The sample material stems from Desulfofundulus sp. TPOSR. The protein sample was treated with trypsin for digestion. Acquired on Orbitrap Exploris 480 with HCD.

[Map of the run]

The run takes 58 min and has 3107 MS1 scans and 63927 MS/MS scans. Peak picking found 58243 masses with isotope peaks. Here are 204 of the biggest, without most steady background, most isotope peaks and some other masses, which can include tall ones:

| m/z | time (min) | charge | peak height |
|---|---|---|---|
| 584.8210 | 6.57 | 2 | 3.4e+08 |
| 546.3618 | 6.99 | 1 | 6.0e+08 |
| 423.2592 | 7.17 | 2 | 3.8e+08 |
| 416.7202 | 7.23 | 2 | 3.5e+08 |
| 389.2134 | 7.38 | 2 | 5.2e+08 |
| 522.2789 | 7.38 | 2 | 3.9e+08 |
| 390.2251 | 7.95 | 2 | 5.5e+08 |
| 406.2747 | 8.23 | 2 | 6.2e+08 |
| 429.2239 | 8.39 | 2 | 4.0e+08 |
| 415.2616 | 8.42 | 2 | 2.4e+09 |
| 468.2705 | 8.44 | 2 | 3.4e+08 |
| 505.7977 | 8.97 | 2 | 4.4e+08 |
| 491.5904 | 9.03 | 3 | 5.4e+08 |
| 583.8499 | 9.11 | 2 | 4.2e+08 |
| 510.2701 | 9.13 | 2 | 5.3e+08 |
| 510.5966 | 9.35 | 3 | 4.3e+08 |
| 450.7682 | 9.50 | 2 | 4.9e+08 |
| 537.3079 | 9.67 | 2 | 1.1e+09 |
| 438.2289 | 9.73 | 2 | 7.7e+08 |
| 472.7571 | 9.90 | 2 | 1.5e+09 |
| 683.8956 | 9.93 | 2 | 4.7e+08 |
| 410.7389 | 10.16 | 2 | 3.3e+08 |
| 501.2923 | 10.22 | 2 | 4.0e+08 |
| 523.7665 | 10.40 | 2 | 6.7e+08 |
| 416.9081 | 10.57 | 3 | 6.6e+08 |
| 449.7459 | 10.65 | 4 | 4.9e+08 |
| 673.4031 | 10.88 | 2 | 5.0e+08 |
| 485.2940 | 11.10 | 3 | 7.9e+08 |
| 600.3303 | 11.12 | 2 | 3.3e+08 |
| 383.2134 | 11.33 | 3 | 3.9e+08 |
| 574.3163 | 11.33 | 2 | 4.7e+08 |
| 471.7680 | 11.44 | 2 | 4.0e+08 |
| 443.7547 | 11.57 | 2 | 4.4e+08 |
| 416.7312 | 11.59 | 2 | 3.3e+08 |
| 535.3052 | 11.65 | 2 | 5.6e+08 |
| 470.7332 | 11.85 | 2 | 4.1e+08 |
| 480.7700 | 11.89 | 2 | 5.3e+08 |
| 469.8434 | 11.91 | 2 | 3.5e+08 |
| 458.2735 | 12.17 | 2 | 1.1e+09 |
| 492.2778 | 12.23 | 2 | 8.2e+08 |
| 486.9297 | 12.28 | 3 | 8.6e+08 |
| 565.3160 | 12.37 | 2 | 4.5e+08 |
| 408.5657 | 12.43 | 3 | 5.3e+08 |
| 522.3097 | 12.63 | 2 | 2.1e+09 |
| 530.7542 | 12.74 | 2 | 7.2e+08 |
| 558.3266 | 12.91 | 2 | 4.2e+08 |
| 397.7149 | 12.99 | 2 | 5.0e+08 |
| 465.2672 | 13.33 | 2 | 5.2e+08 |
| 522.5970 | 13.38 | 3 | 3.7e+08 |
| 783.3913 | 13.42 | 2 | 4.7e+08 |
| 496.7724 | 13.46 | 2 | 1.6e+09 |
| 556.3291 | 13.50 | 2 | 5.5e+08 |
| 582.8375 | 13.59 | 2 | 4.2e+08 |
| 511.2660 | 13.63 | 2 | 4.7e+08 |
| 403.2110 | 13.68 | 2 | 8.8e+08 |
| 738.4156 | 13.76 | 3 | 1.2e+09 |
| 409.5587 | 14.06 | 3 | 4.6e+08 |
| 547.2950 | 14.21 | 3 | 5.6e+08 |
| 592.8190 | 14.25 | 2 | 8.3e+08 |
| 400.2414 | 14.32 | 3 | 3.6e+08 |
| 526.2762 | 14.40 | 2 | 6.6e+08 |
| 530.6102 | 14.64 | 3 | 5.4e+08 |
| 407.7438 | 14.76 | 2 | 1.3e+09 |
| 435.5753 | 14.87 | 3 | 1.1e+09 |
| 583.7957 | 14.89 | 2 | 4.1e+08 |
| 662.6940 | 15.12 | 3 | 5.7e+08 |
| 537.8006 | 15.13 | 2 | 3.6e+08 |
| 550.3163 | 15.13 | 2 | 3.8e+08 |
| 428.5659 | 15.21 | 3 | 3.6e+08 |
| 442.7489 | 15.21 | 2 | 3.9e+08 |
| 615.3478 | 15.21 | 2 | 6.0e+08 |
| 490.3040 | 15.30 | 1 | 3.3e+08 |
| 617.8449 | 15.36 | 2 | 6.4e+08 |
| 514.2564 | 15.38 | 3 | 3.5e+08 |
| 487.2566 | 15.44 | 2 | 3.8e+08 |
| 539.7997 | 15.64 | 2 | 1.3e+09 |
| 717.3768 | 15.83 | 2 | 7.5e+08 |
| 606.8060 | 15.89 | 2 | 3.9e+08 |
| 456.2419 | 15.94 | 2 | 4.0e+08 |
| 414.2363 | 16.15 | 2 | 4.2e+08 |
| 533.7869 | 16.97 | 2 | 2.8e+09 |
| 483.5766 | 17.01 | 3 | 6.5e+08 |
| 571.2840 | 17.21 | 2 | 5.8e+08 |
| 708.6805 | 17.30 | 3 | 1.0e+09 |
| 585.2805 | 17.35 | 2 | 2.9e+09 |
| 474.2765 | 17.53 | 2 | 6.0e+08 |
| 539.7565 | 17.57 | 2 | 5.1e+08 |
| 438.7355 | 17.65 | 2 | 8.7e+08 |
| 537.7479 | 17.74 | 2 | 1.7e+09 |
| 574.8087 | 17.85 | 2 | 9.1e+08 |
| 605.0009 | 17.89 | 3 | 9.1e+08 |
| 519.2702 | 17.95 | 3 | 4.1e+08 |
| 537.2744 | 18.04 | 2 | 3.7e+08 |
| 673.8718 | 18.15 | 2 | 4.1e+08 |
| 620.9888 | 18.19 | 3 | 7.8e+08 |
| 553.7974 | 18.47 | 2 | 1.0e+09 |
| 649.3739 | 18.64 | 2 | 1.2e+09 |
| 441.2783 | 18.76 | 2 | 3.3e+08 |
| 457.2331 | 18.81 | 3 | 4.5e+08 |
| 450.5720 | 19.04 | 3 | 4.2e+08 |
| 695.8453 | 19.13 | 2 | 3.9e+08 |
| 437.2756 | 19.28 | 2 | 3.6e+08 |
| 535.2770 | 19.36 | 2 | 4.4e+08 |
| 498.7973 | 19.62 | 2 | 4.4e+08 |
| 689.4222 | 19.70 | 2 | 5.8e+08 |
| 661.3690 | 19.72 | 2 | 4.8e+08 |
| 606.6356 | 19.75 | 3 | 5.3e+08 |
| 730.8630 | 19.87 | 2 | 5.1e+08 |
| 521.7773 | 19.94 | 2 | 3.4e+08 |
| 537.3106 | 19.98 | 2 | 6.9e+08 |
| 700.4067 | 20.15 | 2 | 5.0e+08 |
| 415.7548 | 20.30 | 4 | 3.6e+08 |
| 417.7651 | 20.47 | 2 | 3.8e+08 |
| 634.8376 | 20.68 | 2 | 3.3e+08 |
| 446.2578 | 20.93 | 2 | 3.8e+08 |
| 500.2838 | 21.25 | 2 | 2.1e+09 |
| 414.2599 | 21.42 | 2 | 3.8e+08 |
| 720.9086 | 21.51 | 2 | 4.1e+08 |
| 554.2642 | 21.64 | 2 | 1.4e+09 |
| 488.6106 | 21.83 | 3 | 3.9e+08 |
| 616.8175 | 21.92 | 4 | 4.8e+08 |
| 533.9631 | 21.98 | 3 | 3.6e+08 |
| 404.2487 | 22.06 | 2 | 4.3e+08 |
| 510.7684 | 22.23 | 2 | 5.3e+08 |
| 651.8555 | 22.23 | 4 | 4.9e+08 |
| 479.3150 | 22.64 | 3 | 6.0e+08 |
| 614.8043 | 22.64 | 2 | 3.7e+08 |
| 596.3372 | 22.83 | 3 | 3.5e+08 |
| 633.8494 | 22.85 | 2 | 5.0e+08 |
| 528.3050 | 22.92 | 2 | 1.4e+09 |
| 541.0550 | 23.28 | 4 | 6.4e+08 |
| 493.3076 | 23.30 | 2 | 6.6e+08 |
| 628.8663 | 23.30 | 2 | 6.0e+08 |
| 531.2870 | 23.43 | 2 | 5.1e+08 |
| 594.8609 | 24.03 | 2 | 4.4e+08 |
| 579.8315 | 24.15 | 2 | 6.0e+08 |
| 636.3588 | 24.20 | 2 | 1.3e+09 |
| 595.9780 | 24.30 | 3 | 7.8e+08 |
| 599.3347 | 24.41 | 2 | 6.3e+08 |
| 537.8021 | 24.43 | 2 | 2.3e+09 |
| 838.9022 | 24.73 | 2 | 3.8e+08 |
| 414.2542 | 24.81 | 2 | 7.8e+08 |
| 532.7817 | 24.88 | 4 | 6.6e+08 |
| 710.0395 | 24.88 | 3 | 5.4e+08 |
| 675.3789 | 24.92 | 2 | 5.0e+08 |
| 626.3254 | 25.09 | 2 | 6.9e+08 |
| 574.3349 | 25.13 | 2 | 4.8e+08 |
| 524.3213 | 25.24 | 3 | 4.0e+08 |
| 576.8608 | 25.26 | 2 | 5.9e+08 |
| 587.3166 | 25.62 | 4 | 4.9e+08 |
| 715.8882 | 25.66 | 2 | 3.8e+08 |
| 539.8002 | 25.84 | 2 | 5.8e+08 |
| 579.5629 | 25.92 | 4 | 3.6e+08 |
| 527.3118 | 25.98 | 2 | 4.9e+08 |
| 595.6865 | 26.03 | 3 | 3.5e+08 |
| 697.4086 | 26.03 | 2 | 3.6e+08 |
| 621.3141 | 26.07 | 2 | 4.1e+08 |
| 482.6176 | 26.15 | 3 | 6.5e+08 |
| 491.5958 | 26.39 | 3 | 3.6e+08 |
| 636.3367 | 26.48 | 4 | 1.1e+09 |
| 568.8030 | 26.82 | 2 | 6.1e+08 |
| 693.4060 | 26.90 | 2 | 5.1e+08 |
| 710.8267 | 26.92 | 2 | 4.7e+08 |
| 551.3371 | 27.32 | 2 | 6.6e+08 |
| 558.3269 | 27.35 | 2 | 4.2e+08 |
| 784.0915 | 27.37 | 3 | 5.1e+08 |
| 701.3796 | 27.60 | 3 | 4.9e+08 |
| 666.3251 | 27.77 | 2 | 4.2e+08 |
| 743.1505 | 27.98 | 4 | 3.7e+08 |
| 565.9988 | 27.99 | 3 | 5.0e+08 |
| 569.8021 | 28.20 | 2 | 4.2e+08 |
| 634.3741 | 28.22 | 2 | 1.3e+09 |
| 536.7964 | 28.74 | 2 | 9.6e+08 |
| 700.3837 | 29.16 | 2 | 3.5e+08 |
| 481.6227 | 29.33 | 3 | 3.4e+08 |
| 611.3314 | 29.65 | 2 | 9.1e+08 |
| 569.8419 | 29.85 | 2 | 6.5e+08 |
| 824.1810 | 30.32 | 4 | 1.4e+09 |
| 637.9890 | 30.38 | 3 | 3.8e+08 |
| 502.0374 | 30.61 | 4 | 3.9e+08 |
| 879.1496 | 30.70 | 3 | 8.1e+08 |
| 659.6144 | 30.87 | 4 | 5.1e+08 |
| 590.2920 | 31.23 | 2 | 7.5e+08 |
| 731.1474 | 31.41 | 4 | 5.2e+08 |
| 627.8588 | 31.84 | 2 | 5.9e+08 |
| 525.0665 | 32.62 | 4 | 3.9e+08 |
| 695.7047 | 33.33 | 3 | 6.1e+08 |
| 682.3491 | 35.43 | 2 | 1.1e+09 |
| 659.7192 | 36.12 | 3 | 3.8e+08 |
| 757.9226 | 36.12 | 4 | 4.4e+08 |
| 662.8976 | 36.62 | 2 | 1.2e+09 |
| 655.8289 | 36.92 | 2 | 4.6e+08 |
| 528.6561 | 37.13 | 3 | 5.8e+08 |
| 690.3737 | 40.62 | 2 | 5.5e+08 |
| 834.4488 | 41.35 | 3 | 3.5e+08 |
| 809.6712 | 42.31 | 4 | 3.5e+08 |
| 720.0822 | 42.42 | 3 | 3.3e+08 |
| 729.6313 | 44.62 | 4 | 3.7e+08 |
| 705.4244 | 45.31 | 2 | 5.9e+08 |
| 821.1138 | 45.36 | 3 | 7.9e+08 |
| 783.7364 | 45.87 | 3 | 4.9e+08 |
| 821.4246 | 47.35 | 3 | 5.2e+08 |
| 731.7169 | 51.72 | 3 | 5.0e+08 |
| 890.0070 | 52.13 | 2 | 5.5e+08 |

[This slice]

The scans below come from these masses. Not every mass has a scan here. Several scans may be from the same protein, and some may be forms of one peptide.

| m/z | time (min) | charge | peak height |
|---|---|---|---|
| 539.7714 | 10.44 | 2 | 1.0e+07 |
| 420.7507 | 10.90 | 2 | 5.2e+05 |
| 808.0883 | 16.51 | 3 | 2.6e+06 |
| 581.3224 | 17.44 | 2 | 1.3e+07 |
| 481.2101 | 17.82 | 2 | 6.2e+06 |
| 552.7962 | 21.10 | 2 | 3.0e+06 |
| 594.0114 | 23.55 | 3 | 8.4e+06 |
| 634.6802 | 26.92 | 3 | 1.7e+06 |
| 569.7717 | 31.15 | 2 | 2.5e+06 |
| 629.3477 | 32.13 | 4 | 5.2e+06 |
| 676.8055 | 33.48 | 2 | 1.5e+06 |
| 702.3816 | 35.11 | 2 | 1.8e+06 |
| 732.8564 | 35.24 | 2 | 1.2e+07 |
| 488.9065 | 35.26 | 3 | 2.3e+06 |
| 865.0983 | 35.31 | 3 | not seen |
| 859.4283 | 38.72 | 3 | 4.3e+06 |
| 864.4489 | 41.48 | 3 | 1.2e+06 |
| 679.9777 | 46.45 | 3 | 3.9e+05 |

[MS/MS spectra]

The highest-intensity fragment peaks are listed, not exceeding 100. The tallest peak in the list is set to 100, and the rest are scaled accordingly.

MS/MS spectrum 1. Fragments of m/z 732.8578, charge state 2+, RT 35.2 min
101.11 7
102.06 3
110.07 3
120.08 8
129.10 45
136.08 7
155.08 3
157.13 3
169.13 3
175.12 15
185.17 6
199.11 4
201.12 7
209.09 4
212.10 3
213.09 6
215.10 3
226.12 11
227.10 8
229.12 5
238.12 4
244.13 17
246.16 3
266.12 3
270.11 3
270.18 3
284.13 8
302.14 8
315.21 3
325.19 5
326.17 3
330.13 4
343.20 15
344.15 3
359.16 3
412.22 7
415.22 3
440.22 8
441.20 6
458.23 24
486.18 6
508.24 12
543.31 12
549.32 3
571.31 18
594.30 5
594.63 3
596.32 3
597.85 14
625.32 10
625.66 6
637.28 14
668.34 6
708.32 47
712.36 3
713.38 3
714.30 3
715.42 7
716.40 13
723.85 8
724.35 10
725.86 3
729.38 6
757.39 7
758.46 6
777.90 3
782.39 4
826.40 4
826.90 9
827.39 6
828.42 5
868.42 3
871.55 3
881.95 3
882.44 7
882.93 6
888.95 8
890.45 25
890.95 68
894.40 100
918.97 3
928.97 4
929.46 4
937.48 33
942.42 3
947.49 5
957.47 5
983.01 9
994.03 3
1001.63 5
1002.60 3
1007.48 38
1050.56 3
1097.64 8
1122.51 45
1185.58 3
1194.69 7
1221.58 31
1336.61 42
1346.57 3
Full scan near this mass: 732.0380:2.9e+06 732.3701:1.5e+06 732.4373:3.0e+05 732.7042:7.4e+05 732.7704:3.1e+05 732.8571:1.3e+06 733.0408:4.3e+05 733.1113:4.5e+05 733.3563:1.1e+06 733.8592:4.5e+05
Peak annotations: a1 (101.11), immonium E (102.06), y1 (175.12), int(DI-CO) (201.12), int(DV) (215.10), b2-H2O (226.12), b2-NH3 (227.10), int(DI) (229.12), b2 (244.13), y2 (246.16), a3 (315.21), b3-H2O (325.19), b3-NH3 (326.17), int(DVD) (330.13), b3 (343.20), b4-H2O (440.22), b4-NH3 (441.20), b4 (458.23), y4 (508.24), a5 (543.31), b5 (571.31), y5 (637.28), y6 (708.32), prec-H2O^2+ (723.85), prec-NH3^2+ (724.35), b6 (757.39), b7 (828.42), y7 (894.40), b8 (957.47), y8 (1007.48), y9 (1122.51), y10 (1221.58), y11 (1336.61)
First choice: KDVDIWAEMMAR, probability 0.99
From: Phenylacetate-coenzyme A ligase (SAMN02745219_00225, A0A1M6APC6, Desulfofundulus thermosubterraneus)

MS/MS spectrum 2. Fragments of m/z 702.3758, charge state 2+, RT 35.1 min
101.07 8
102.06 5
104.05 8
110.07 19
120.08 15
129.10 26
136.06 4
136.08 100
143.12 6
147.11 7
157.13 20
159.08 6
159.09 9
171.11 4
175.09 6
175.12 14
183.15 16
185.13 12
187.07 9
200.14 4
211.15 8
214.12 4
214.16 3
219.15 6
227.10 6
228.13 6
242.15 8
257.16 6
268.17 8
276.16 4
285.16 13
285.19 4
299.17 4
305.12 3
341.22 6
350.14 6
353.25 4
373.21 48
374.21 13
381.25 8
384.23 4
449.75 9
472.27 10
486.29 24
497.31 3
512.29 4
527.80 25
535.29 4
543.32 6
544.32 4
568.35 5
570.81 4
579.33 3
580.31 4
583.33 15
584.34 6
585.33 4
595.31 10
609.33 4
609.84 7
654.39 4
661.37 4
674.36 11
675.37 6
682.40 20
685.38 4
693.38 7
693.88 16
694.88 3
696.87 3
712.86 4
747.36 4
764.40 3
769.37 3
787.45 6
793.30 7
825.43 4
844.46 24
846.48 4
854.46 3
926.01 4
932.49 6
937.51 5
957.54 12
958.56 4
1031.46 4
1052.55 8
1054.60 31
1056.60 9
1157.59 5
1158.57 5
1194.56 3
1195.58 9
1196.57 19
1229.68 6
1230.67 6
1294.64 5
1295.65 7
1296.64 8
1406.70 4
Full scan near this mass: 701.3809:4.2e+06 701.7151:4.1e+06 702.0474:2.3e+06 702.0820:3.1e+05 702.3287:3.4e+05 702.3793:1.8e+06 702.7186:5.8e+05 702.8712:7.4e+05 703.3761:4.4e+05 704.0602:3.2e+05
Peak annotations: immonium E (102.06), immonium M (104.05), y1-H2O (129.10), immonium Y (136.08), y1 (147.11), a2 (159.08), b2 (187.07), int(PLG) (268.17), y2 (276.16), b3 (350.14), y3 (373.21), int(YPL) (374.21), int(PLGL) (381.25), int(PLGLM) (512.29), y10^2+ (527.80), y5 (543.32), int(PLGLMA) (583.33), y11^2+ (609.33), y6 (674.36), y7 (787.45), y8 (844.46), y9 (957.54), y10 (1054.60)
First choice: DAYPLGLMAVPEK, probability 0.90
From: Phenylacetate-coenzyme A ligase (SAMN02745219_00225, A0A1M6APC6, Desulfofundulus thermosubterraneus)

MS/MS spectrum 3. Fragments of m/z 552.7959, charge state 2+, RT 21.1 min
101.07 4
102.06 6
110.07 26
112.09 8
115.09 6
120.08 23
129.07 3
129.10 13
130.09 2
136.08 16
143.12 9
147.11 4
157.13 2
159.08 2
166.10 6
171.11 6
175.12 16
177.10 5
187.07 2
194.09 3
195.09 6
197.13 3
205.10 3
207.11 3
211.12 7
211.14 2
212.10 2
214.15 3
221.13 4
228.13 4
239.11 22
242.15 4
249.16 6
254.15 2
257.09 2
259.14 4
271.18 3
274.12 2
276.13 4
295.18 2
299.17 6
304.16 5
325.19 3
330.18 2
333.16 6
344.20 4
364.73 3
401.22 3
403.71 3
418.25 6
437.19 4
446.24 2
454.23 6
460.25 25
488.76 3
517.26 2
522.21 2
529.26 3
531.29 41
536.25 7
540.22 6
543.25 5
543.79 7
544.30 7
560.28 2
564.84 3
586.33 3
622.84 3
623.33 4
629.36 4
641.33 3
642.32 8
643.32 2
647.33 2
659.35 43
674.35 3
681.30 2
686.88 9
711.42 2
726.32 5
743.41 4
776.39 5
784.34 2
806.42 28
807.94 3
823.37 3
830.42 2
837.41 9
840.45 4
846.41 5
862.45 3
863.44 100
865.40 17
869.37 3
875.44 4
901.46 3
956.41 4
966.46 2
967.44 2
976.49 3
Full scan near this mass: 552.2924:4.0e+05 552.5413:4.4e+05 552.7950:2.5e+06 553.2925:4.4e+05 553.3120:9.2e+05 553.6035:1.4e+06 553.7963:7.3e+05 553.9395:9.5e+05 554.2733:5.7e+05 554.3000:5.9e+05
Peak annotations: a2 (101.07), immonium E (102.06), immonium R-NH3 (112.09), immonium F (120.08), b2 (129.07), int(GI-CO) (143.12), int(GI) (171.11), y1 (175.12), int(GF-CO) (177.10), int(GF) (205.10), a3 (214.15), int(GIG) (228.13), b3 (242.15), a4 (271.18), int(FQ) (276.13), b4 (299.17), y2 (304.16), y6^2+ (330.18), int(GFQ) (333.16), y7^2+ (403.71), a5 (418.25), b5 (446.24), y4 (460.25), y9^2+ (488.76), y5 (531.29), prec-H2O^2+ (543.79), y6-H2O (641.33), y6-NH3 (642.32), y6 (659.35), y7 (806.42), y8-NH3 (846.41), y8 (863.44)
First choice: AGIGFQAGVER, probability 0.99
From: Phenylacetate-coenzyme A ligase (SAMN02745219_00225, A0A1M6APC6, Desulfofundulus thermosubterraneus)

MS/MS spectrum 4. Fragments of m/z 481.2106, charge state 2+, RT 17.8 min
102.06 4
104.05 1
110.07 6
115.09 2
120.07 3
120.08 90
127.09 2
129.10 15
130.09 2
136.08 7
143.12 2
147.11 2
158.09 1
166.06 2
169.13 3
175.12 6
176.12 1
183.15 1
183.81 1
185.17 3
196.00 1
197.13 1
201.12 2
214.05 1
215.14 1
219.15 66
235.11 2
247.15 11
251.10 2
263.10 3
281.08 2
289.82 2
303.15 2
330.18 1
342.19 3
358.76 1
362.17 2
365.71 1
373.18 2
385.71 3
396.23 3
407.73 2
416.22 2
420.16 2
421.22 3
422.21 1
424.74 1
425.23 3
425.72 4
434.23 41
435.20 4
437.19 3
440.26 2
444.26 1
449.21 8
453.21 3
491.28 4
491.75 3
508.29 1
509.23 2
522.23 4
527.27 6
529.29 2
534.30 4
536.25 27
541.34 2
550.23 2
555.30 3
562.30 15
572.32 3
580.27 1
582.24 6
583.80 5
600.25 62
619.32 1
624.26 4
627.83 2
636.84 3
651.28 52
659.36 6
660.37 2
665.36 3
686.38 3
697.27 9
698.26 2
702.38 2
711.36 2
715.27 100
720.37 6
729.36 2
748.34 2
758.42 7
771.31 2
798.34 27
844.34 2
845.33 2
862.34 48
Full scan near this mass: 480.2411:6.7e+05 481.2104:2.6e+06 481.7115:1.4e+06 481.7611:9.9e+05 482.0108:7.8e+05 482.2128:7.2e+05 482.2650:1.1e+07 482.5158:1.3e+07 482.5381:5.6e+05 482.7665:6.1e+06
Peak annotations: y1-CH4SO (102.06), immonium M (104.05), immonium F (120.08), immonium Y (136.08), y1 (166.06), a2 (219.15), int(FD-CO) (235.11), b2 (247.15), int(FD) (263.10), y2 (281.08), b3 (362.17), y3-CH4SO (373.18), y3-NH3 (420.16), int(DYR) (435.20), y3 (437.19), prec-CH4SO^2+ (449.21), y4-CH4SO (536.25), int(DYRD) (550.23), y4-H2O (582.24), y4 (600.25), y5-CH4SO (651.28), y5-H2O (697.27), y5-NH3 (698.26), y5 (715.27), y6-CH4SO (798.34), y6-H2O (844.34), y6-NH3 (845.33), y6 (862.34)
First choice: VFDYRDM(ox), probability 0.99
From: Phenylacetate-coenzyme A ligase (SAMN02745219_00225, A0A1M6APC6, Desulfofundulus thermosubterraneus)

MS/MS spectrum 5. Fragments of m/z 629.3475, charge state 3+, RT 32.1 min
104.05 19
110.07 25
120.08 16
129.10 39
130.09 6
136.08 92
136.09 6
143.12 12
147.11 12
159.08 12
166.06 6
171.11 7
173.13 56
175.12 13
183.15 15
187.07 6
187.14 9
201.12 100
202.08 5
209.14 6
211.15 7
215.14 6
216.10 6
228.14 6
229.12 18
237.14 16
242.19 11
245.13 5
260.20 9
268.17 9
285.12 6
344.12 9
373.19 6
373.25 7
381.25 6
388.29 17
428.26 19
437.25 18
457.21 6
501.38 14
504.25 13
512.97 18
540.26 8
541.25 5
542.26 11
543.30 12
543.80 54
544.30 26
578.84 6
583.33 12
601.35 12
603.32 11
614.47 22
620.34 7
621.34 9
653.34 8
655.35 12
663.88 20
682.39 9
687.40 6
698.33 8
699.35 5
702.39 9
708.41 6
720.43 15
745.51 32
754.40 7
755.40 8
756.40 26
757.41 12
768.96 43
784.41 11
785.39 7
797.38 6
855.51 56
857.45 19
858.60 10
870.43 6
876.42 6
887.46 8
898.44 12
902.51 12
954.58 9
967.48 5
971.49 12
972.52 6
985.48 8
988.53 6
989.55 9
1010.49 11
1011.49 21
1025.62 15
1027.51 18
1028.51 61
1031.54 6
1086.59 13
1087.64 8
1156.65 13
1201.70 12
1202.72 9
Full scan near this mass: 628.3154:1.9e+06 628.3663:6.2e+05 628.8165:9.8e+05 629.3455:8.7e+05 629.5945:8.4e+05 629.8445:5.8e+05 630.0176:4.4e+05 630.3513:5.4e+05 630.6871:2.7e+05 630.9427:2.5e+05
Relative to scan 2, this peptide measures about 482.28 Da heavier. The peaks in common include that scan's b2. Shifted by that mass, divided by the ion's charge: scan 2's y3 to 855.51 (y7 here), y5 to 1025.62 (y9 here), y6 to 1156.65 (y10 here), y10^2+ to 768.96 (y14^2+ here).
Peak annotations: immonium M (104.05), immonium Y (136.08), a2 (159.08), y1 (175.12), b2 (187.07), int(PLG) (268.17), int(GLMA) (373.19), y3 (373.25), int(PLGL) (381.25), y7^2+ (428.26), y14^3+ (512.97), b5-H2O (542.26), y10^2+ (578.84), int(PLGLMA) (583.33), y12^2+ (663.88), y13^2+ (720.43), y14^2+ (768.96), y7 (855.51), y8 (954.58), y9 (1025.62), b10 (1031.54), y10 (1156.65)
First choice: DAYPLGLMAVPEKQVVR, probability 0.99
From: Phenylacetate-coenzyme A ligase (SAMN02745219_00225, A0A1M6APC6, Desulfofundulus thermosubterraneus)
Probable co-eluting peptide: SIVHPSYNSNTLNNDIMLIKLK/4 at m/z 629.34, with y1 (147.11), b2 (201.12), y2 (260.20), y3 (388.29), b4 (437.25), y4 (501.38), y5 (614.47), b6 (621.34), y6 (745.51), b7 (784.41), b8 (898.44), b9 (985.48)

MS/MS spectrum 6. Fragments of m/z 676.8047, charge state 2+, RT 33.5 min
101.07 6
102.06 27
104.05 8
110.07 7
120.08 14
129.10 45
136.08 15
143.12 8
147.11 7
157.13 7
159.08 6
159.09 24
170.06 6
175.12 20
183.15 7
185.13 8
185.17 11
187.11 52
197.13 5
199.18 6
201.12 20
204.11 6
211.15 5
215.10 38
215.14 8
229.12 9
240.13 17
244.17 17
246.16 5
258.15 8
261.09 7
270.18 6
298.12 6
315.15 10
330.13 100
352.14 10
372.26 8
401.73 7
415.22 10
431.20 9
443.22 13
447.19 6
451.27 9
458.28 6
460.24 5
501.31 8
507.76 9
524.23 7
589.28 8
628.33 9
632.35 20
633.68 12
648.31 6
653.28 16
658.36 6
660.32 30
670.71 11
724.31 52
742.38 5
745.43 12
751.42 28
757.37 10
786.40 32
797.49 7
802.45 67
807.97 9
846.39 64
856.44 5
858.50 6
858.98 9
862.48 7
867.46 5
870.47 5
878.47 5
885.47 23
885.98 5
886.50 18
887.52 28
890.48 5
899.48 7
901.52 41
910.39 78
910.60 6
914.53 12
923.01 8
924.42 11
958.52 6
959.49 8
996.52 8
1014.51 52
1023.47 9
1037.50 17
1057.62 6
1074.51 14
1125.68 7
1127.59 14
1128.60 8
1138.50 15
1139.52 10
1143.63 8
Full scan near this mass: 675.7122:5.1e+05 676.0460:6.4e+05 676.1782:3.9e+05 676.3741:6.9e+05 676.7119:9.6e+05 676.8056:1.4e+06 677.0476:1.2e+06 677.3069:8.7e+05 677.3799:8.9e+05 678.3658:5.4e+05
Peak annotations: immonium E (102.06), immonium M (104.05), immonium W (159.09), y1 (175.12), a2 (187.11), b2 (215.10), y2 (246.16), b3 (330.13), a4 (415.22), b4 (443.22), y7-NH3^2+ (447.19), y4-CH4SO (460.24), y4 (524.23), y5-CH4SO (589.28), y5 (653.28), y6-CH4SO (660.32), y6 (724.31), y7-CH4SO (846.39), y7 (910.39), y8 (1023.47), y9-CH4SO (1074.51), y9 (1138.50)
First choice: DVDIWAEMM(ox)AR, probability 0.50 or DVDIWAEM(ox)MAR, probability 0.50
From: Phenylacetate-coenzyme A ligase (SAMN02745219_00225, A0A1M6APC6, Desulfofundulus thermosubterraneus)

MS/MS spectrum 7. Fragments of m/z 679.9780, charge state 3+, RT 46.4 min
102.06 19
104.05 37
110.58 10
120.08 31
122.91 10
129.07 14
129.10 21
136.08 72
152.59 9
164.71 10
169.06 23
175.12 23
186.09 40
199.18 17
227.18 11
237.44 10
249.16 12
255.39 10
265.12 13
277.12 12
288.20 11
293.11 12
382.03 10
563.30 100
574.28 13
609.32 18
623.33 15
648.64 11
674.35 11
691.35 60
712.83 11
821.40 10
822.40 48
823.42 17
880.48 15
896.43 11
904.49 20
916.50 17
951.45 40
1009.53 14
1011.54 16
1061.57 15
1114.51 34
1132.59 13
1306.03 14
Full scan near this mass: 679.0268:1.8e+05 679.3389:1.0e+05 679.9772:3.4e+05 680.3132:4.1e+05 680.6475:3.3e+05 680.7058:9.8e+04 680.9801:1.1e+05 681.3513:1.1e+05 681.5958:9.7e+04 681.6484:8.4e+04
Peak annotations: immonium E (102.06), immonium M (104.05), immonium F (120.08), immonium Y (136.08), b2-NH3 (169.06), y1 (175.12), b2 (186.09), int(YE-CO) (265.12), int(FE) (277.12), y2 (288.20), int(YE) (293.11), y5 (563.30), y6 (691.35), y7 (822.40), y8 (951.45), y9 (1114.51)
First choice: GQFDFESLYEMQGSMLR, probability 0.99
From: Phenylacetate-coenzyme A ligase (SAMN02745219_00225, A0A1M6APC6, Desulfofundulus thermosubterraneus)

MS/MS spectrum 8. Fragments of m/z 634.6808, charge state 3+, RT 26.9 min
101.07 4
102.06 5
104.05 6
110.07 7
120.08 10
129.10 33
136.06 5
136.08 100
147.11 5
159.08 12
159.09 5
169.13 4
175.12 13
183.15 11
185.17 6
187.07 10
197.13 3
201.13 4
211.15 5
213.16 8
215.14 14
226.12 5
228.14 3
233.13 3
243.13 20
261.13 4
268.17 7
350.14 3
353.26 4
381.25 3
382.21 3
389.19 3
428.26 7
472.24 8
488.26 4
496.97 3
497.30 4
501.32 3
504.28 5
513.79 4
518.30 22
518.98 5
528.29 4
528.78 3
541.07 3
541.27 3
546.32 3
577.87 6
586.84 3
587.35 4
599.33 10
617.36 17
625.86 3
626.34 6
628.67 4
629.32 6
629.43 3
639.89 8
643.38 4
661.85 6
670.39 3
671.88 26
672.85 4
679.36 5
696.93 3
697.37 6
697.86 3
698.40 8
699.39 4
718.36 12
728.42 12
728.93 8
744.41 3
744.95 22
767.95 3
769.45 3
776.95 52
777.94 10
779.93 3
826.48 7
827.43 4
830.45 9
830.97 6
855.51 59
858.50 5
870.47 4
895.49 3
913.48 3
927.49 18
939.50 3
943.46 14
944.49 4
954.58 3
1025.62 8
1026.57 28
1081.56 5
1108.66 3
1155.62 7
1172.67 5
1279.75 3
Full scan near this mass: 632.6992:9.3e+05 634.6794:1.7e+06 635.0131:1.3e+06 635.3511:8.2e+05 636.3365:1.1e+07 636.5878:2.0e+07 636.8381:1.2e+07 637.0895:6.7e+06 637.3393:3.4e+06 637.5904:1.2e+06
Compared with scan 5, the neutral mass is about 16.00 Da heavier. Recurring here: that scan's b2, y1, y7, y7^2+, y8 and y9. Shifted by that mass, divided by the ion's charge: scan 5's y10 to 1172.67, y10^2+ to 586.84, y12^2+ to 671.88, y13^2+ to 728.42, y14^2+ to 776.95.
Peak annotations: immonium Q (101.07), immonium E (102.06), immonium M (104.05), immonium Y (136.08), a2 (159.08), y1 (175.12), b2 (187.07), int(PLG) (268.17), b3 (350.14), int(PLGL) (381.25), int(GLM(ox)A) (389.19), y7^2+ (428.26), y4 (501.32), y14^3+ (518.30), y10^2+ (586.84), int(PLGLM(ox)A) (599.33), prec-H2O^3+ (628.67), y12-CH4SO^2+ (639.89), y11^2+ (643.38), y12^2+ (671.88), y13^2+ (728.42), y14-CH4SO^2+ (744.95), y14-H2O^2+ (767.95), y14^2+ (776.95), y7 (855.51), y15^2+ (858.50), y8 (954.58), y9 (1025.62), y10-CH4SO (1108.66), y10-NH3 (1155.62), y10 (1172.67)
First choice: DAYPLGLM(ox)AVPEKQVVR, probability 0.99
From: Phenylacetate-coenzyme A ligase (SAMN02745219_00225, A0A1M6APC6, Desulfofundulus thermosubterraneus)

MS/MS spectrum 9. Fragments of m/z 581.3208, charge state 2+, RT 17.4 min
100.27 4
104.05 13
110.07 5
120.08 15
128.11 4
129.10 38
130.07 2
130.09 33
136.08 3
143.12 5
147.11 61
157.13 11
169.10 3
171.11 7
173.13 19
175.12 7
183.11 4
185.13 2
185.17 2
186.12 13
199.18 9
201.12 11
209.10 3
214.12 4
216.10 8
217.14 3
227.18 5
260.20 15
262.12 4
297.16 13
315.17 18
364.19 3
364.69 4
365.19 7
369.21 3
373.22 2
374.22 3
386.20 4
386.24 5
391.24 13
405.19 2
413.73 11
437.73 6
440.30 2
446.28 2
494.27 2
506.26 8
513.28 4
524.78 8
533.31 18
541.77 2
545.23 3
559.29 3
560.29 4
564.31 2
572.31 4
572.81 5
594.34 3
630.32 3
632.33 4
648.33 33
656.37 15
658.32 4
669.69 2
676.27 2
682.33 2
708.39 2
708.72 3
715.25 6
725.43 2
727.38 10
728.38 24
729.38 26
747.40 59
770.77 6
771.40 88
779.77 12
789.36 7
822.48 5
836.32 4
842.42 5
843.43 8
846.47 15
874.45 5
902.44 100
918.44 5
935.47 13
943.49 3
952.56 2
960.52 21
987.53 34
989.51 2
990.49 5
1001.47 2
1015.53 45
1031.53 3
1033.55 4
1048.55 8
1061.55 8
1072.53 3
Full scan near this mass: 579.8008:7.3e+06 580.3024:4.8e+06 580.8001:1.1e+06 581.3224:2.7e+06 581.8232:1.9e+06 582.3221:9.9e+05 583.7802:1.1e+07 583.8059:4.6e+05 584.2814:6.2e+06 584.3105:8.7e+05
Peak annotations: immonium M (104.05), y1-H2O (129.10), y1-NH3 (130.09), y1 (147.11), a2 (199.18), b2 (227.18), y2 (260.20), y3 (391.24), b4 (440.30), y4 (506.26), y9^2+ (524.78), prec-H2O^2+ (572.31), prec-NH3^2+ (572.81), b6 (656.37), b7 (771.40), a8 (874.45), b8 (902.44), y8-NH3 (918.44), y8 (935.47), a9 (987.53), b9 (1015.53), y9-NH3 (1031.53), y9 (1048.55)
First choice: ILGRTDDMIK, probability 0.99
From: Phenylacetate-coenzyme A ligase (SAMN02745219_00225, A0A1M6APC6, Desulfofundulus thermosubterraneus)
Probable co-eluting peptide: VAFNPAGEPTR/2 at m/z 579.80, with b2 (171.11), y1 (175.12), y3 (373.22), y5 (559.29), y6 (630.32), y7 (727.38)

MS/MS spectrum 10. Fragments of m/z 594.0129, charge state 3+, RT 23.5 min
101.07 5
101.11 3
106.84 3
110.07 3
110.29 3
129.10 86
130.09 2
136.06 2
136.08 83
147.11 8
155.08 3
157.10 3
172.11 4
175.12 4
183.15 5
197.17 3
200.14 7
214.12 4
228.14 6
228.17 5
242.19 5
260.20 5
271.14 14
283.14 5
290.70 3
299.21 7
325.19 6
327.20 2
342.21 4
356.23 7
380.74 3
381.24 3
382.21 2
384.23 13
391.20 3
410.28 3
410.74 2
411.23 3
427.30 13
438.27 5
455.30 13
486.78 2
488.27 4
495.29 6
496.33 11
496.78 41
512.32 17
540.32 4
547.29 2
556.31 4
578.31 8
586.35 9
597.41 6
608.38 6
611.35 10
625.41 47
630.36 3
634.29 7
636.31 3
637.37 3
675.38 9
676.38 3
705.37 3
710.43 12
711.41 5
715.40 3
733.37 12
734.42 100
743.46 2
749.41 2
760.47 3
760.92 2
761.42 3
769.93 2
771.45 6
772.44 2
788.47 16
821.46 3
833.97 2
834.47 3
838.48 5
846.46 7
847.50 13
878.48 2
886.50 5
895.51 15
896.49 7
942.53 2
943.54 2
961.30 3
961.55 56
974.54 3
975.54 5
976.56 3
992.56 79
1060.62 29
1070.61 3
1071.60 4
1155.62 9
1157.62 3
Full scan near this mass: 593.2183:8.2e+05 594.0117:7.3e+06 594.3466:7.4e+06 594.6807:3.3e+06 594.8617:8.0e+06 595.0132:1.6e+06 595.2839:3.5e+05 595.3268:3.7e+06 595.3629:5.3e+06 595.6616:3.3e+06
Peak annotations: immonium Q (101.07), immonium K (101.11), immonium H (110.07), y1-H2O (129.10), y1-NH3 (130.09), immonium Y (136.08), y1 (147.11), int(PG) (155.08), int(GV) (157.10), int(NI-CO) (200.14), int(VN) (214.12), int(NI) (228.14), b2 (242.19), y2 (260.20), int(GVN) (271.14), int(PGQ) (283.14), b3 (299.21), int(VNI) (327.20), int(PGQV) (382.21), int(GVNI) (384.23), int(NIY) (391.20), y7-H2O^2+ (410.74), y7-NH3^2+ (411.23), y9-NH3^2+ (488.27), b5-NH3 (495.29), y4 (496.33), y9^2+ (496.78), b5 (512.32), y15^3+ (556.31), y10^2+ (578.31), a6 (597.41), b6-NH3 (608.38), y5 (611.35), b6 (625.41), y6 (710.43), b14^2+ (760.92), b14^2+ iso1 (761.42), y14^2+ (769.93), b7-NH3 (771.45), b7 (788.47), y7-NH3 (821.46), y15^2+ (833.97), y15^2+ iso1 (834.47), y7 (838.48), y8-NH3 (878.48), y8 (895.51), y9-H2O (974.54), y9-NH3 (975.54), y9 (992.56), b10 (1070.61), y10 (1155.62)
First choice: IKGVNIYPGQVDHVLK, probability 0.99
From: Phenylacetate-coenzyme A ligase (SAMN02745219_00225, A0A1M6APC6, Desulfofundulus thermosubterraneus)
Probable co-eluting peptide: KVNIPSYLVR/2 at m/z 594.86, with y1 (175.12), b2 (228.17), b3 (342.21), b4 (455.30), y5 (637.37), y6 (734.42), y7 (847.50), y8 (961.55), y9 (1060.62)

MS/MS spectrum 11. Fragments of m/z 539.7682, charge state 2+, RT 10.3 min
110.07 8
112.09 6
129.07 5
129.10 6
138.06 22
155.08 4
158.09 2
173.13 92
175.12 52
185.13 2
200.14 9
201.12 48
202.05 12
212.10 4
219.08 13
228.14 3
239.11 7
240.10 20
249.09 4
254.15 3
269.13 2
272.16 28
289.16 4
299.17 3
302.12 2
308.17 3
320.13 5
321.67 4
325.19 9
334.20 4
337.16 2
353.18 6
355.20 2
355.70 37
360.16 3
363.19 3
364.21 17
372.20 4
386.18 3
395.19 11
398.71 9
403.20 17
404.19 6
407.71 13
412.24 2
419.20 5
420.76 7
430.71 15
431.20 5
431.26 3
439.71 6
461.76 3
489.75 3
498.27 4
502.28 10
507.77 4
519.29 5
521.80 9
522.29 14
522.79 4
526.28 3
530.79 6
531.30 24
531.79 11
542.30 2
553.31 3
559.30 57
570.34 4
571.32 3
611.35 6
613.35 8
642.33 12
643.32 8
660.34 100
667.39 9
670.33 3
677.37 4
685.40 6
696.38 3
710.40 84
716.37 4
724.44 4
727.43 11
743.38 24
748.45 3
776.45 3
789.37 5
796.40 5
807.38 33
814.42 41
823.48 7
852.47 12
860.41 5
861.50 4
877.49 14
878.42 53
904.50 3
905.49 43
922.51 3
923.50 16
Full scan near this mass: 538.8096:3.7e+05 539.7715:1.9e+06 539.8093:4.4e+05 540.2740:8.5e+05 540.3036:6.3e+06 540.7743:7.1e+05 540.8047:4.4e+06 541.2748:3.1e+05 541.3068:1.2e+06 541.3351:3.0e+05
Peak annotations: immonium R-NH3 (112.09), y1-NH3 (158.09), a2 (173.13), y1 (175.12), int(LA) (185.13), b2 (201.12), int(AM(ox)) (219.08), int(M(ox)T) (249.09), b3-H2O (254.15), b3 (272.16), y2 (289.16), int(AM(ox)T-H2O) (302.12), int(AM(ox)T) (320.13), y6-H2O^2+ (321.67), b4-CH4SO (355.20), y7-CH4SO^2+ (372.20), y3-NH3 (386.18), y7-H2O^2+ (395.19), y3 (403.20), y7^2+ (404.19), y8-CH4SO^2+ (407.71), b4 (419.20), y8-H2O^2+ (430.71), y8-NH3^2+ (431.20), y8^2+ (439.71), y4 (502.28), prec-CH4SO^2+ (507.77), y5 (559.30), y6-H2O (642.33), y6-NH3 (643.32), y6 (660.34), y7-CH4SO (743.38), y7-H2O (789.37), y7 (807.38), y8-CH4SO (814.42), y8-H2O (860.41), y8 (878.42)
First choice: SLAM(ox)TGVNNR, probability 0.90
From: Phenylacetate-coenzyme A ligase (SAMN02745219_00225, A0A1M6APC6, Desulfofundulus thermosubterraneus)

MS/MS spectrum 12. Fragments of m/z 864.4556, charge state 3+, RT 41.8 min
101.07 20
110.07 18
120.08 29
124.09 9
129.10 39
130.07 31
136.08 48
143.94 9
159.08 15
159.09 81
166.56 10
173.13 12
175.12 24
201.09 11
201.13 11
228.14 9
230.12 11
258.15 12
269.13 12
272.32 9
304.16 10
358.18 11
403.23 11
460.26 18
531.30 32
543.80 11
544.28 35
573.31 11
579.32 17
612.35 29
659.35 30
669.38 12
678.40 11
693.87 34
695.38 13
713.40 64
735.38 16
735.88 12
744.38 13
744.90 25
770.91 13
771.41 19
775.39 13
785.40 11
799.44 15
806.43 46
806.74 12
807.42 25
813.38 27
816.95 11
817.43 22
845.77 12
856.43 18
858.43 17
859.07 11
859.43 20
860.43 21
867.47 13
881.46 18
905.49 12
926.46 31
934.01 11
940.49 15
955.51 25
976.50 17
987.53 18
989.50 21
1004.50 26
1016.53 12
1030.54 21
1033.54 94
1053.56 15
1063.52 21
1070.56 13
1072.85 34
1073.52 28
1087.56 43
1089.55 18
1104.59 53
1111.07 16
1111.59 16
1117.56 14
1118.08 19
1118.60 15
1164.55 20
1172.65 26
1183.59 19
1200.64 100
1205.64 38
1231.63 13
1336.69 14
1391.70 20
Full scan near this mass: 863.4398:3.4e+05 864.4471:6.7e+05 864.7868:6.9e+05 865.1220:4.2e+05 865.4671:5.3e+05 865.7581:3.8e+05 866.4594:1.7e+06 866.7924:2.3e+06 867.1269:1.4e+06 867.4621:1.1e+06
Relative to scan 3, the neutral mass is about 1486.77 Da heavier. Shared peaks include scan 3's y1, y2, y4, y5, y6 and y7.
Peak annotations: immonium Q (101.07), immonium F (120.08), immonium Y (136.08), immonium W (159.09), y1 (175.12), int(VQ) (228.14), int(TAG) (230.12), y2 (304.16), y3 (403.23), y4 (460.26), y5 (531.30), b10^2+ (544.28), b5 (612.35), y6 (659.35), b12^2+ (693.87), b6-H2O (695.38), b6 (713.40), b13-H2O^2+ (735.38), b13-NH3^2+ (735.88), b13^2+ (744.38), b14-H2O^2+ (770.91), b14-NH3^2+ (771.41), y7 (806.43), b16-NH3^2+ (856.43), prec-H2O^3+ (858.43), b8 (867.47), y9 (976.50), y10-NH3 (1016.53), b9 (1030.54), y10 (1033.54), b10 (1087.56), y11 (1104.59), y21^2+ (1111.07), a11 (1172.65), b11-NH3 (1183.59), b11 (1200.64), y12 (1205.64), y13 (1391.70)
First choice: DRVQITPGYGLWTAGIGFQAGVER, probability 0.99
From: Phenylacetate-coenzyme A ligase (SAMN02745219_00225, A0A1M6APC6, Desulfofundulus thermosubterraneus)

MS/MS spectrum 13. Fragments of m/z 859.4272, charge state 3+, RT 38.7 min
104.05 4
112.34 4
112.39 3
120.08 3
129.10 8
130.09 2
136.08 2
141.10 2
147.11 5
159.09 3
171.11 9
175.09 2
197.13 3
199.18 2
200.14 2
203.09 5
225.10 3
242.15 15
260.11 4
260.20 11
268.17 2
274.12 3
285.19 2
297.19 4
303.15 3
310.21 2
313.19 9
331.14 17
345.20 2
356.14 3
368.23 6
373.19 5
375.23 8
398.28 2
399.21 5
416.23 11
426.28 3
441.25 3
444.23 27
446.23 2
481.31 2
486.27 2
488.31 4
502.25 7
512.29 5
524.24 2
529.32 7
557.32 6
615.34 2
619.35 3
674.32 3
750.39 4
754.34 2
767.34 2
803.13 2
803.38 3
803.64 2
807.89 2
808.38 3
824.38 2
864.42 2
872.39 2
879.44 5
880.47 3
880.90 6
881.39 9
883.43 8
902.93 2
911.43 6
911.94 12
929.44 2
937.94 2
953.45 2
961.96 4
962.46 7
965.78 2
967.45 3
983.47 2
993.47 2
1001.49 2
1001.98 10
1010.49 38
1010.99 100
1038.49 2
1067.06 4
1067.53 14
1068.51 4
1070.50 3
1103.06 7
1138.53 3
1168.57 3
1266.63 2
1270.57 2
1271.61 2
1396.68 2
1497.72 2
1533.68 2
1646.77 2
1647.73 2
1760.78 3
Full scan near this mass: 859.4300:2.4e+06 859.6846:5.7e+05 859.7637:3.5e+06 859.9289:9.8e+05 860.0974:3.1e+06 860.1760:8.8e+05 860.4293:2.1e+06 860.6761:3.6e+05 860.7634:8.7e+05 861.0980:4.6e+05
Peak annotations: immonium M (104.05), y1-H2O (129.10), y1-NH3 (130.09), y1 (147.11), b2 (171.11), b3 (242.15), int(GAM) (260.11), y2 (260.20), int(AMA) (274.12), int(GAMA) (331.14), a4 (345.20), b4 (373.19), y3 (375.23), a5 (416.23), b5 (444.23), y4 (488.31), a6 (529.32), b6 (557.32), y5 (619.35), y6 (750.39), y7 (879.44), y16-NH3^2+ (902.93), y16^2+ (911.43), y16^2+ iso1 (911.94), y17-NH3^2+ (953.45), y17^2+ (961.96), y17^2+ iso1 (962.46), y18-H2O^2+ (1001.49), y18-NH3^2+ (1001.98), y8 (1010.49), y9 (1138.53), y10 (1266.63)
First choice: LGAMAIPTGPGNTEKQMEMMIDLK, probability 0.99
From: Phenylacetate-coenzyme A ligase (SAMN02745219_00225, A0A1M6APC6, Desulfofundulus thermosubterraneus)

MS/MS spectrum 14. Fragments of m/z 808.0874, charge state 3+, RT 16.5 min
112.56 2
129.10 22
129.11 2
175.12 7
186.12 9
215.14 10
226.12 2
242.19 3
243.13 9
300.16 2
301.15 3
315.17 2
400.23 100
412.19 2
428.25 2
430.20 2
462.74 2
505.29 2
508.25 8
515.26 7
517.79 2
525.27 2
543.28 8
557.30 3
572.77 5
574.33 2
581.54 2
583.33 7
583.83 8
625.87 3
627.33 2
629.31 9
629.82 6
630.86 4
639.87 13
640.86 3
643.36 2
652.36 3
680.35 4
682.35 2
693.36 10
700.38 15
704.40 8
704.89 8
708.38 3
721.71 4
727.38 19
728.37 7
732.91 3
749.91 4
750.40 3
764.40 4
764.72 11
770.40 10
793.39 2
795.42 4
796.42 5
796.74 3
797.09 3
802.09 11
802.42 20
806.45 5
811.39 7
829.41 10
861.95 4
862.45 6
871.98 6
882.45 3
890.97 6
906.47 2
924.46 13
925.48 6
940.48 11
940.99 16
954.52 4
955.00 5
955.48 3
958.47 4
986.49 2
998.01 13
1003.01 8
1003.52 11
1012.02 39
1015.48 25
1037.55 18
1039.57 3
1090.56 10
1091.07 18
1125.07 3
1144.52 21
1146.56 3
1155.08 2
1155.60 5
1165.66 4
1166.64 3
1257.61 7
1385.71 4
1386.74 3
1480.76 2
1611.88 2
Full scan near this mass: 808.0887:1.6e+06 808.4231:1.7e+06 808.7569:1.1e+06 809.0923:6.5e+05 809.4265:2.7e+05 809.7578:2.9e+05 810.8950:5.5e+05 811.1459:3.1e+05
Peak annotations: immonium R (129.11), y1 (175.12), int(GK) (186.12), a2 (215.14), int(PQ) (226.12), int(IK) (242.19), b2 (243.13), b3 (300.16), int(GKD) (301.15), int(EGK) (315.17), y3 (400.23), b4 (428.25), int(EGKD) (430.20), b8^2+ (462.74), y9^2+ (508.25), y4 (515.26), b5-H2O (525.27), b5 (543.28), y10^2+ (572.77), b10-H2O^2+ (574.33), b10^2+ (583.33), y11^2+ (629.31), b11-H2O^2+ (630.86), b11^2+ (639.87), y5 (643.36), b6 (680.35), y12^2+ (693.36), y6 (700.38), b12^2+ (704.40), y18^3+ (708.38), y19^3+ (727.38), b13^2+ (732.91), y13^2+ (749.91), y20^3+ (770.40), prec-H2O^3+ (802.09), prec-NH3^3+ (802.42), y14^2+ (806.45), b7 (811.39), y7 (829.41), b15^2+ (861.95), b15^2+ iso1 (862.45), y15^2+ (871.98), b8-H2O (906.47), b8 (924.46), y16^2+ (940.48), y16^2+ iso1 (940.99), b17^2+ (954.52), y8 (958.47), y17^2+ (998.01), b18-H2O^2+ (1003.01), b18-NH3^2+ (1003.52), b18^2+ (1012.02), y9 (1015.48), b9 (1037.55), y19^2+ (1090.56), y19^2+ iso1 (1091.07), y10 (1144.52), y20-NH3^2+ (1146.56), y20^2+ (1155.08), b10 (1165.66), y11 (1257.61), y12 (1385.71), y13-H2O (1480.76), y14 (1611.88)
First choice: IEGKDHMLIKIEGEEGKDPQR, probability 0.99
From: Phenylacetate-coenzyme A ligase (SAMN02745219_00225, A0A1M6APC6, Desulfofundulus thermosubterraneus)

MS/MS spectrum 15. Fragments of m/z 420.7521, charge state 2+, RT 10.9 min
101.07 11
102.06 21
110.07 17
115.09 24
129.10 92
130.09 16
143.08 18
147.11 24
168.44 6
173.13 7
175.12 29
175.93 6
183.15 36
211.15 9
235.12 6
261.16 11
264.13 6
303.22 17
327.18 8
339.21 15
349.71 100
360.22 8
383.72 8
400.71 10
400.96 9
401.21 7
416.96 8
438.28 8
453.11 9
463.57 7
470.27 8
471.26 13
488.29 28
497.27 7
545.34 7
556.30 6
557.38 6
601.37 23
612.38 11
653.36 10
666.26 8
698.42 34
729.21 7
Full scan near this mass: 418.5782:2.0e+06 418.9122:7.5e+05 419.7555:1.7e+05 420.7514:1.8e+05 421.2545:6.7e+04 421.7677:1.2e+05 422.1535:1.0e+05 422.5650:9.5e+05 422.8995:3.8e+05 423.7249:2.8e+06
Peak annotations: immonium Q (101.07), a2 (115.09), y1-H2O (129.10), y1-NH3 (130.09), b2 (143.08), y1 (147.11), int(PI-CO) (183.15), int(PI) (211.15), y2 (261.16), int(PIQ) (339.21), y6^2+ (349.71), y3 (360.22), int(PIQV) (438.28), y4-H2O (470.27), y4-NH3 (471.26), y4 (488.29), y5 (601.37), y6 (698.42)
First choice: AAPIQVNK, probability 0.99
From: 3'-5' exonuclease DinG (dinG, A0A1M6DII0, Desulfofundulus thermosubterraneus)

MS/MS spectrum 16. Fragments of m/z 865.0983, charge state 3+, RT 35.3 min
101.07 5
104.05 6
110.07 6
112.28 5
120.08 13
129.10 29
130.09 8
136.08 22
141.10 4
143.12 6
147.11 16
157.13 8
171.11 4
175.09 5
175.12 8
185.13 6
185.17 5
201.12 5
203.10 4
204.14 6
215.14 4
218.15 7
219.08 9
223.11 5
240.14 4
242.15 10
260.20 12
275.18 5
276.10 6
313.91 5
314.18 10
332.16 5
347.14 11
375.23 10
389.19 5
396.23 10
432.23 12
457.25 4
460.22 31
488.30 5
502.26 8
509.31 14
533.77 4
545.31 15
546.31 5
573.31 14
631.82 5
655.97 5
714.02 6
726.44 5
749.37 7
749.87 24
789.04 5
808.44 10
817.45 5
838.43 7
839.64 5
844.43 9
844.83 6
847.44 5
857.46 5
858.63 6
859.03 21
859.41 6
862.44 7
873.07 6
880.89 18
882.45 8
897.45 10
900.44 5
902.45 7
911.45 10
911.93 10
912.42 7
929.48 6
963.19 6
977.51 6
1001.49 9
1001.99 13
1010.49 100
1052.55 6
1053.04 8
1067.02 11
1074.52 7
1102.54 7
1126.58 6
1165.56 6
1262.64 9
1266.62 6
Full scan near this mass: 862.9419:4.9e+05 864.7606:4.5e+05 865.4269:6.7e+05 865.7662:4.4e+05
Peak annotations: immonium Q (101.07), immonium M (104.05), y1-H2O (129.10), y1-NH3 (130.09), a2 (143.12), y1 (147.11), b2 (171.11), b3 (242.15), y2 (260.20), int(GAM(ox)) (276.10), int(M(ox)AI) (332.16), int(GAM(ox)A) (347.14), y3 (375.23), b4 (389.19), b5-CH4SO (396.23), a5 (432.23), b5 (460.22), y4 (488.30), b6-CH4SO (509.31), a6 (545.31), b6 (573.31), y16^2+ (911.45), y18-H2O^2+ (1001.49), y18-NH3^2+ (1001.99), y8 (1010.49), y19^2+ (1067.02), y20^2+ (1102.54), b14-CH4SO (1262.64), y10 (1266.62)
First choice: LGAM(ox)AIPTGPGNTEKQMEMMIDLK with an M+1 precursor, probability 0.99
From: Phenylacetate-coenzyme A ligase (SAMN02745219_00225, A0A1M6APC6, Desulfofundulus thermosubterraneus)

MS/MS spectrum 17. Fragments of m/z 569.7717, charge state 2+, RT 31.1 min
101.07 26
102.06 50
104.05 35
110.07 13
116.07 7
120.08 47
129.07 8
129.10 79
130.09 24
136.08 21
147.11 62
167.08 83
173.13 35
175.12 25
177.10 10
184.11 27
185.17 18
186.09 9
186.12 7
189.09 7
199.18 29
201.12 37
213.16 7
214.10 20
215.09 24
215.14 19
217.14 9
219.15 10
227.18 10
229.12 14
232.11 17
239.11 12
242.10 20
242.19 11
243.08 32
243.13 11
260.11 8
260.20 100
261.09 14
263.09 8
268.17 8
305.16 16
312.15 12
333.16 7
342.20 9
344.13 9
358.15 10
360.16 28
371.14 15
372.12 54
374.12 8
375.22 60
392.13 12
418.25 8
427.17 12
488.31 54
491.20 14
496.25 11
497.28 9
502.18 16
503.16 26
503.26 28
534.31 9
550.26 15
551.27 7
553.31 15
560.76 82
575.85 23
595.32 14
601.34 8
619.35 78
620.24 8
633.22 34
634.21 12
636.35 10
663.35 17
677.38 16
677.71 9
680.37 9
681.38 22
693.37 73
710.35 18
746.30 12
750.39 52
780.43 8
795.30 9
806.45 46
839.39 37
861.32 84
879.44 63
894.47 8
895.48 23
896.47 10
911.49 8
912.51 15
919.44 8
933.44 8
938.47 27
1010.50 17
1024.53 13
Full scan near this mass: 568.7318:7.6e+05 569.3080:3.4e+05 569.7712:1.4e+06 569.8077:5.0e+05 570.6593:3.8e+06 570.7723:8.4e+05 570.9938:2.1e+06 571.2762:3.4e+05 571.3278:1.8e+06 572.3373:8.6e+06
Relative to scan 13, this peptide measures about 1437.73 Da lighter. Recurring here: scan 13's y1, y2, y3, y4, y5, y6 and y7.
Peak annotations: a1 (101.07), immonium E (102.06), immonium M (104.05), y1-H2O (129.10), y1-NH3 (130.09), y1 (147.11), int(ID-CO) (201.12), int(ID) (229.12), a2 (232.11), b2-H2O (242.10), y2-H2O (242.19), b2-NH3 (243.08), b2 (260.11), y2 (260.20), int(ME) (261.09), int(MM) (263.09), int(IDL) (342.20), int(MID) (360.16), b3-H2O (371.14), b3-NH3 (372.12), int(MEM-H2O) (374.12), y3 (375.22), int(MEM) (392.13), y4 (488.31), int(MMID) (491.20), b4-H2O (502.18), b4-NH3 (503.16), prec-H2O^2+ (560.76), y5-H2O (601.34), y5 (619.35), b5-H2O (633.22), b6-H2O (746.30), y6 (750.39), y7 (879.44)
First choice: QMEMMIDLK, probability 0.99
From: Phenylacetate-coenzyme A ligase (SAMN02745219_00225, A0A1M6APC6, Desulfofundulus thermosubterraneus)

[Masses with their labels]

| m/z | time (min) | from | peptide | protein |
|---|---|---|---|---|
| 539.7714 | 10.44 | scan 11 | SLAM(ox)TGVNNR | Phenylacetate-coenzyme A ligase (A0A1M6APC6) |
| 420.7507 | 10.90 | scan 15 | AAPIQVNK | dinG |
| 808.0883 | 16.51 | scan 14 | IEGKDHMLIKIEGEEGKDPQR | Phenylacetate-coenzyme A ligase (A0A1M6APC6) |
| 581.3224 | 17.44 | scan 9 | ILGRTDDMIK | Phenylacetate-coenzyme A ligase (A0A1M6APC6) |
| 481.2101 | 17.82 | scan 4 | VFDYRDM(ox) | Phenylacetate-coenzyme A ligase (A0A1M6APC6) |
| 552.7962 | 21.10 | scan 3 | AGIGFQAGVER | Phenylacetate-coenzyme A ligase (A0A1M6APC6) |
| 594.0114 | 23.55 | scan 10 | IKGVNIYPGQVDHVLK | Phenylacetate-coenzyme A ligase (A0A1M6APC6) |
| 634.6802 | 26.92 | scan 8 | DAYPLGLM(ox)AVPEKQVVR | Phenylacetate-coenzyme A ligase (A0A1M6APC6) |
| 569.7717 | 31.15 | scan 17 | QMEMMIDLK | Phenylacetate-coenzyme A ligase (A0A1M6APC6) |
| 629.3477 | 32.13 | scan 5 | DAYPLGLMAVPEKQVVR | Phenylacetate-coenzyme A ligase (A0A1M6APC6) |
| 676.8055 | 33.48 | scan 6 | DVDIWAEMM(ox)AR (site uncertain) | Phenylacetate-coenzyme A ligase (A0A1M6APC6) |
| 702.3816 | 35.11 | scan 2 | DAYPLGLMAVPEK | Phenylacetate-coenzyme A ligase (A0A1M6APC6) |
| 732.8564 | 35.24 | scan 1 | KDVDIWAEMMAR | Phenylacetate-coenzyme A ligase (A0A1M6APC6) |
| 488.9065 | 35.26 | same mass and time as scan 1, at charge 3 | KDVDIWAEMMAR | Phenylacetate-coenzyme A ligase (A0A1M6APC6) |
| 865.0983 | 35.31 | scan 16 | LGAM(ox)AIPTGPGNTEKQMEMMIDLK with an M+1 precursor | Phenylacetate-coenzyme A ligase (A0A1M6APC6) |
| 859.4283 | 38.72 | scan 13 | LGAMAIPTGPGNTEKQMEMMIDLK | Phenylacetate-coenzyme A ligase (A0A1M6APC6) |
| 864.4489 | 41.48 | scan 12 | DRVQITPGYGLWTAGIGFQAGVER | Phenylacetate-coenzyme A ligase (A0A1M6APC6) |
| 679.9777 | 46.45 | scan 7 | GQFDFESLYEMQGSMLR | Phenylacetate-coenzyme A ligase (A0A1M6APC6) |

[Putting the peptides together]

- Scans 1, 2, 3, 4, 5, 6, 7, 8, 9, 10, 11, 12, 13, 14, 16 and 17: 14 peptides of Phenylacetate-coenzyme A ligase (SAMN02745219_00225, A0A1M6APC6, Desulfofundulus thermosubterraneus). These scans cover residues 11-27, 73-89, 108-177, 324-349, 365-385 and 422-428 of its 428 residues.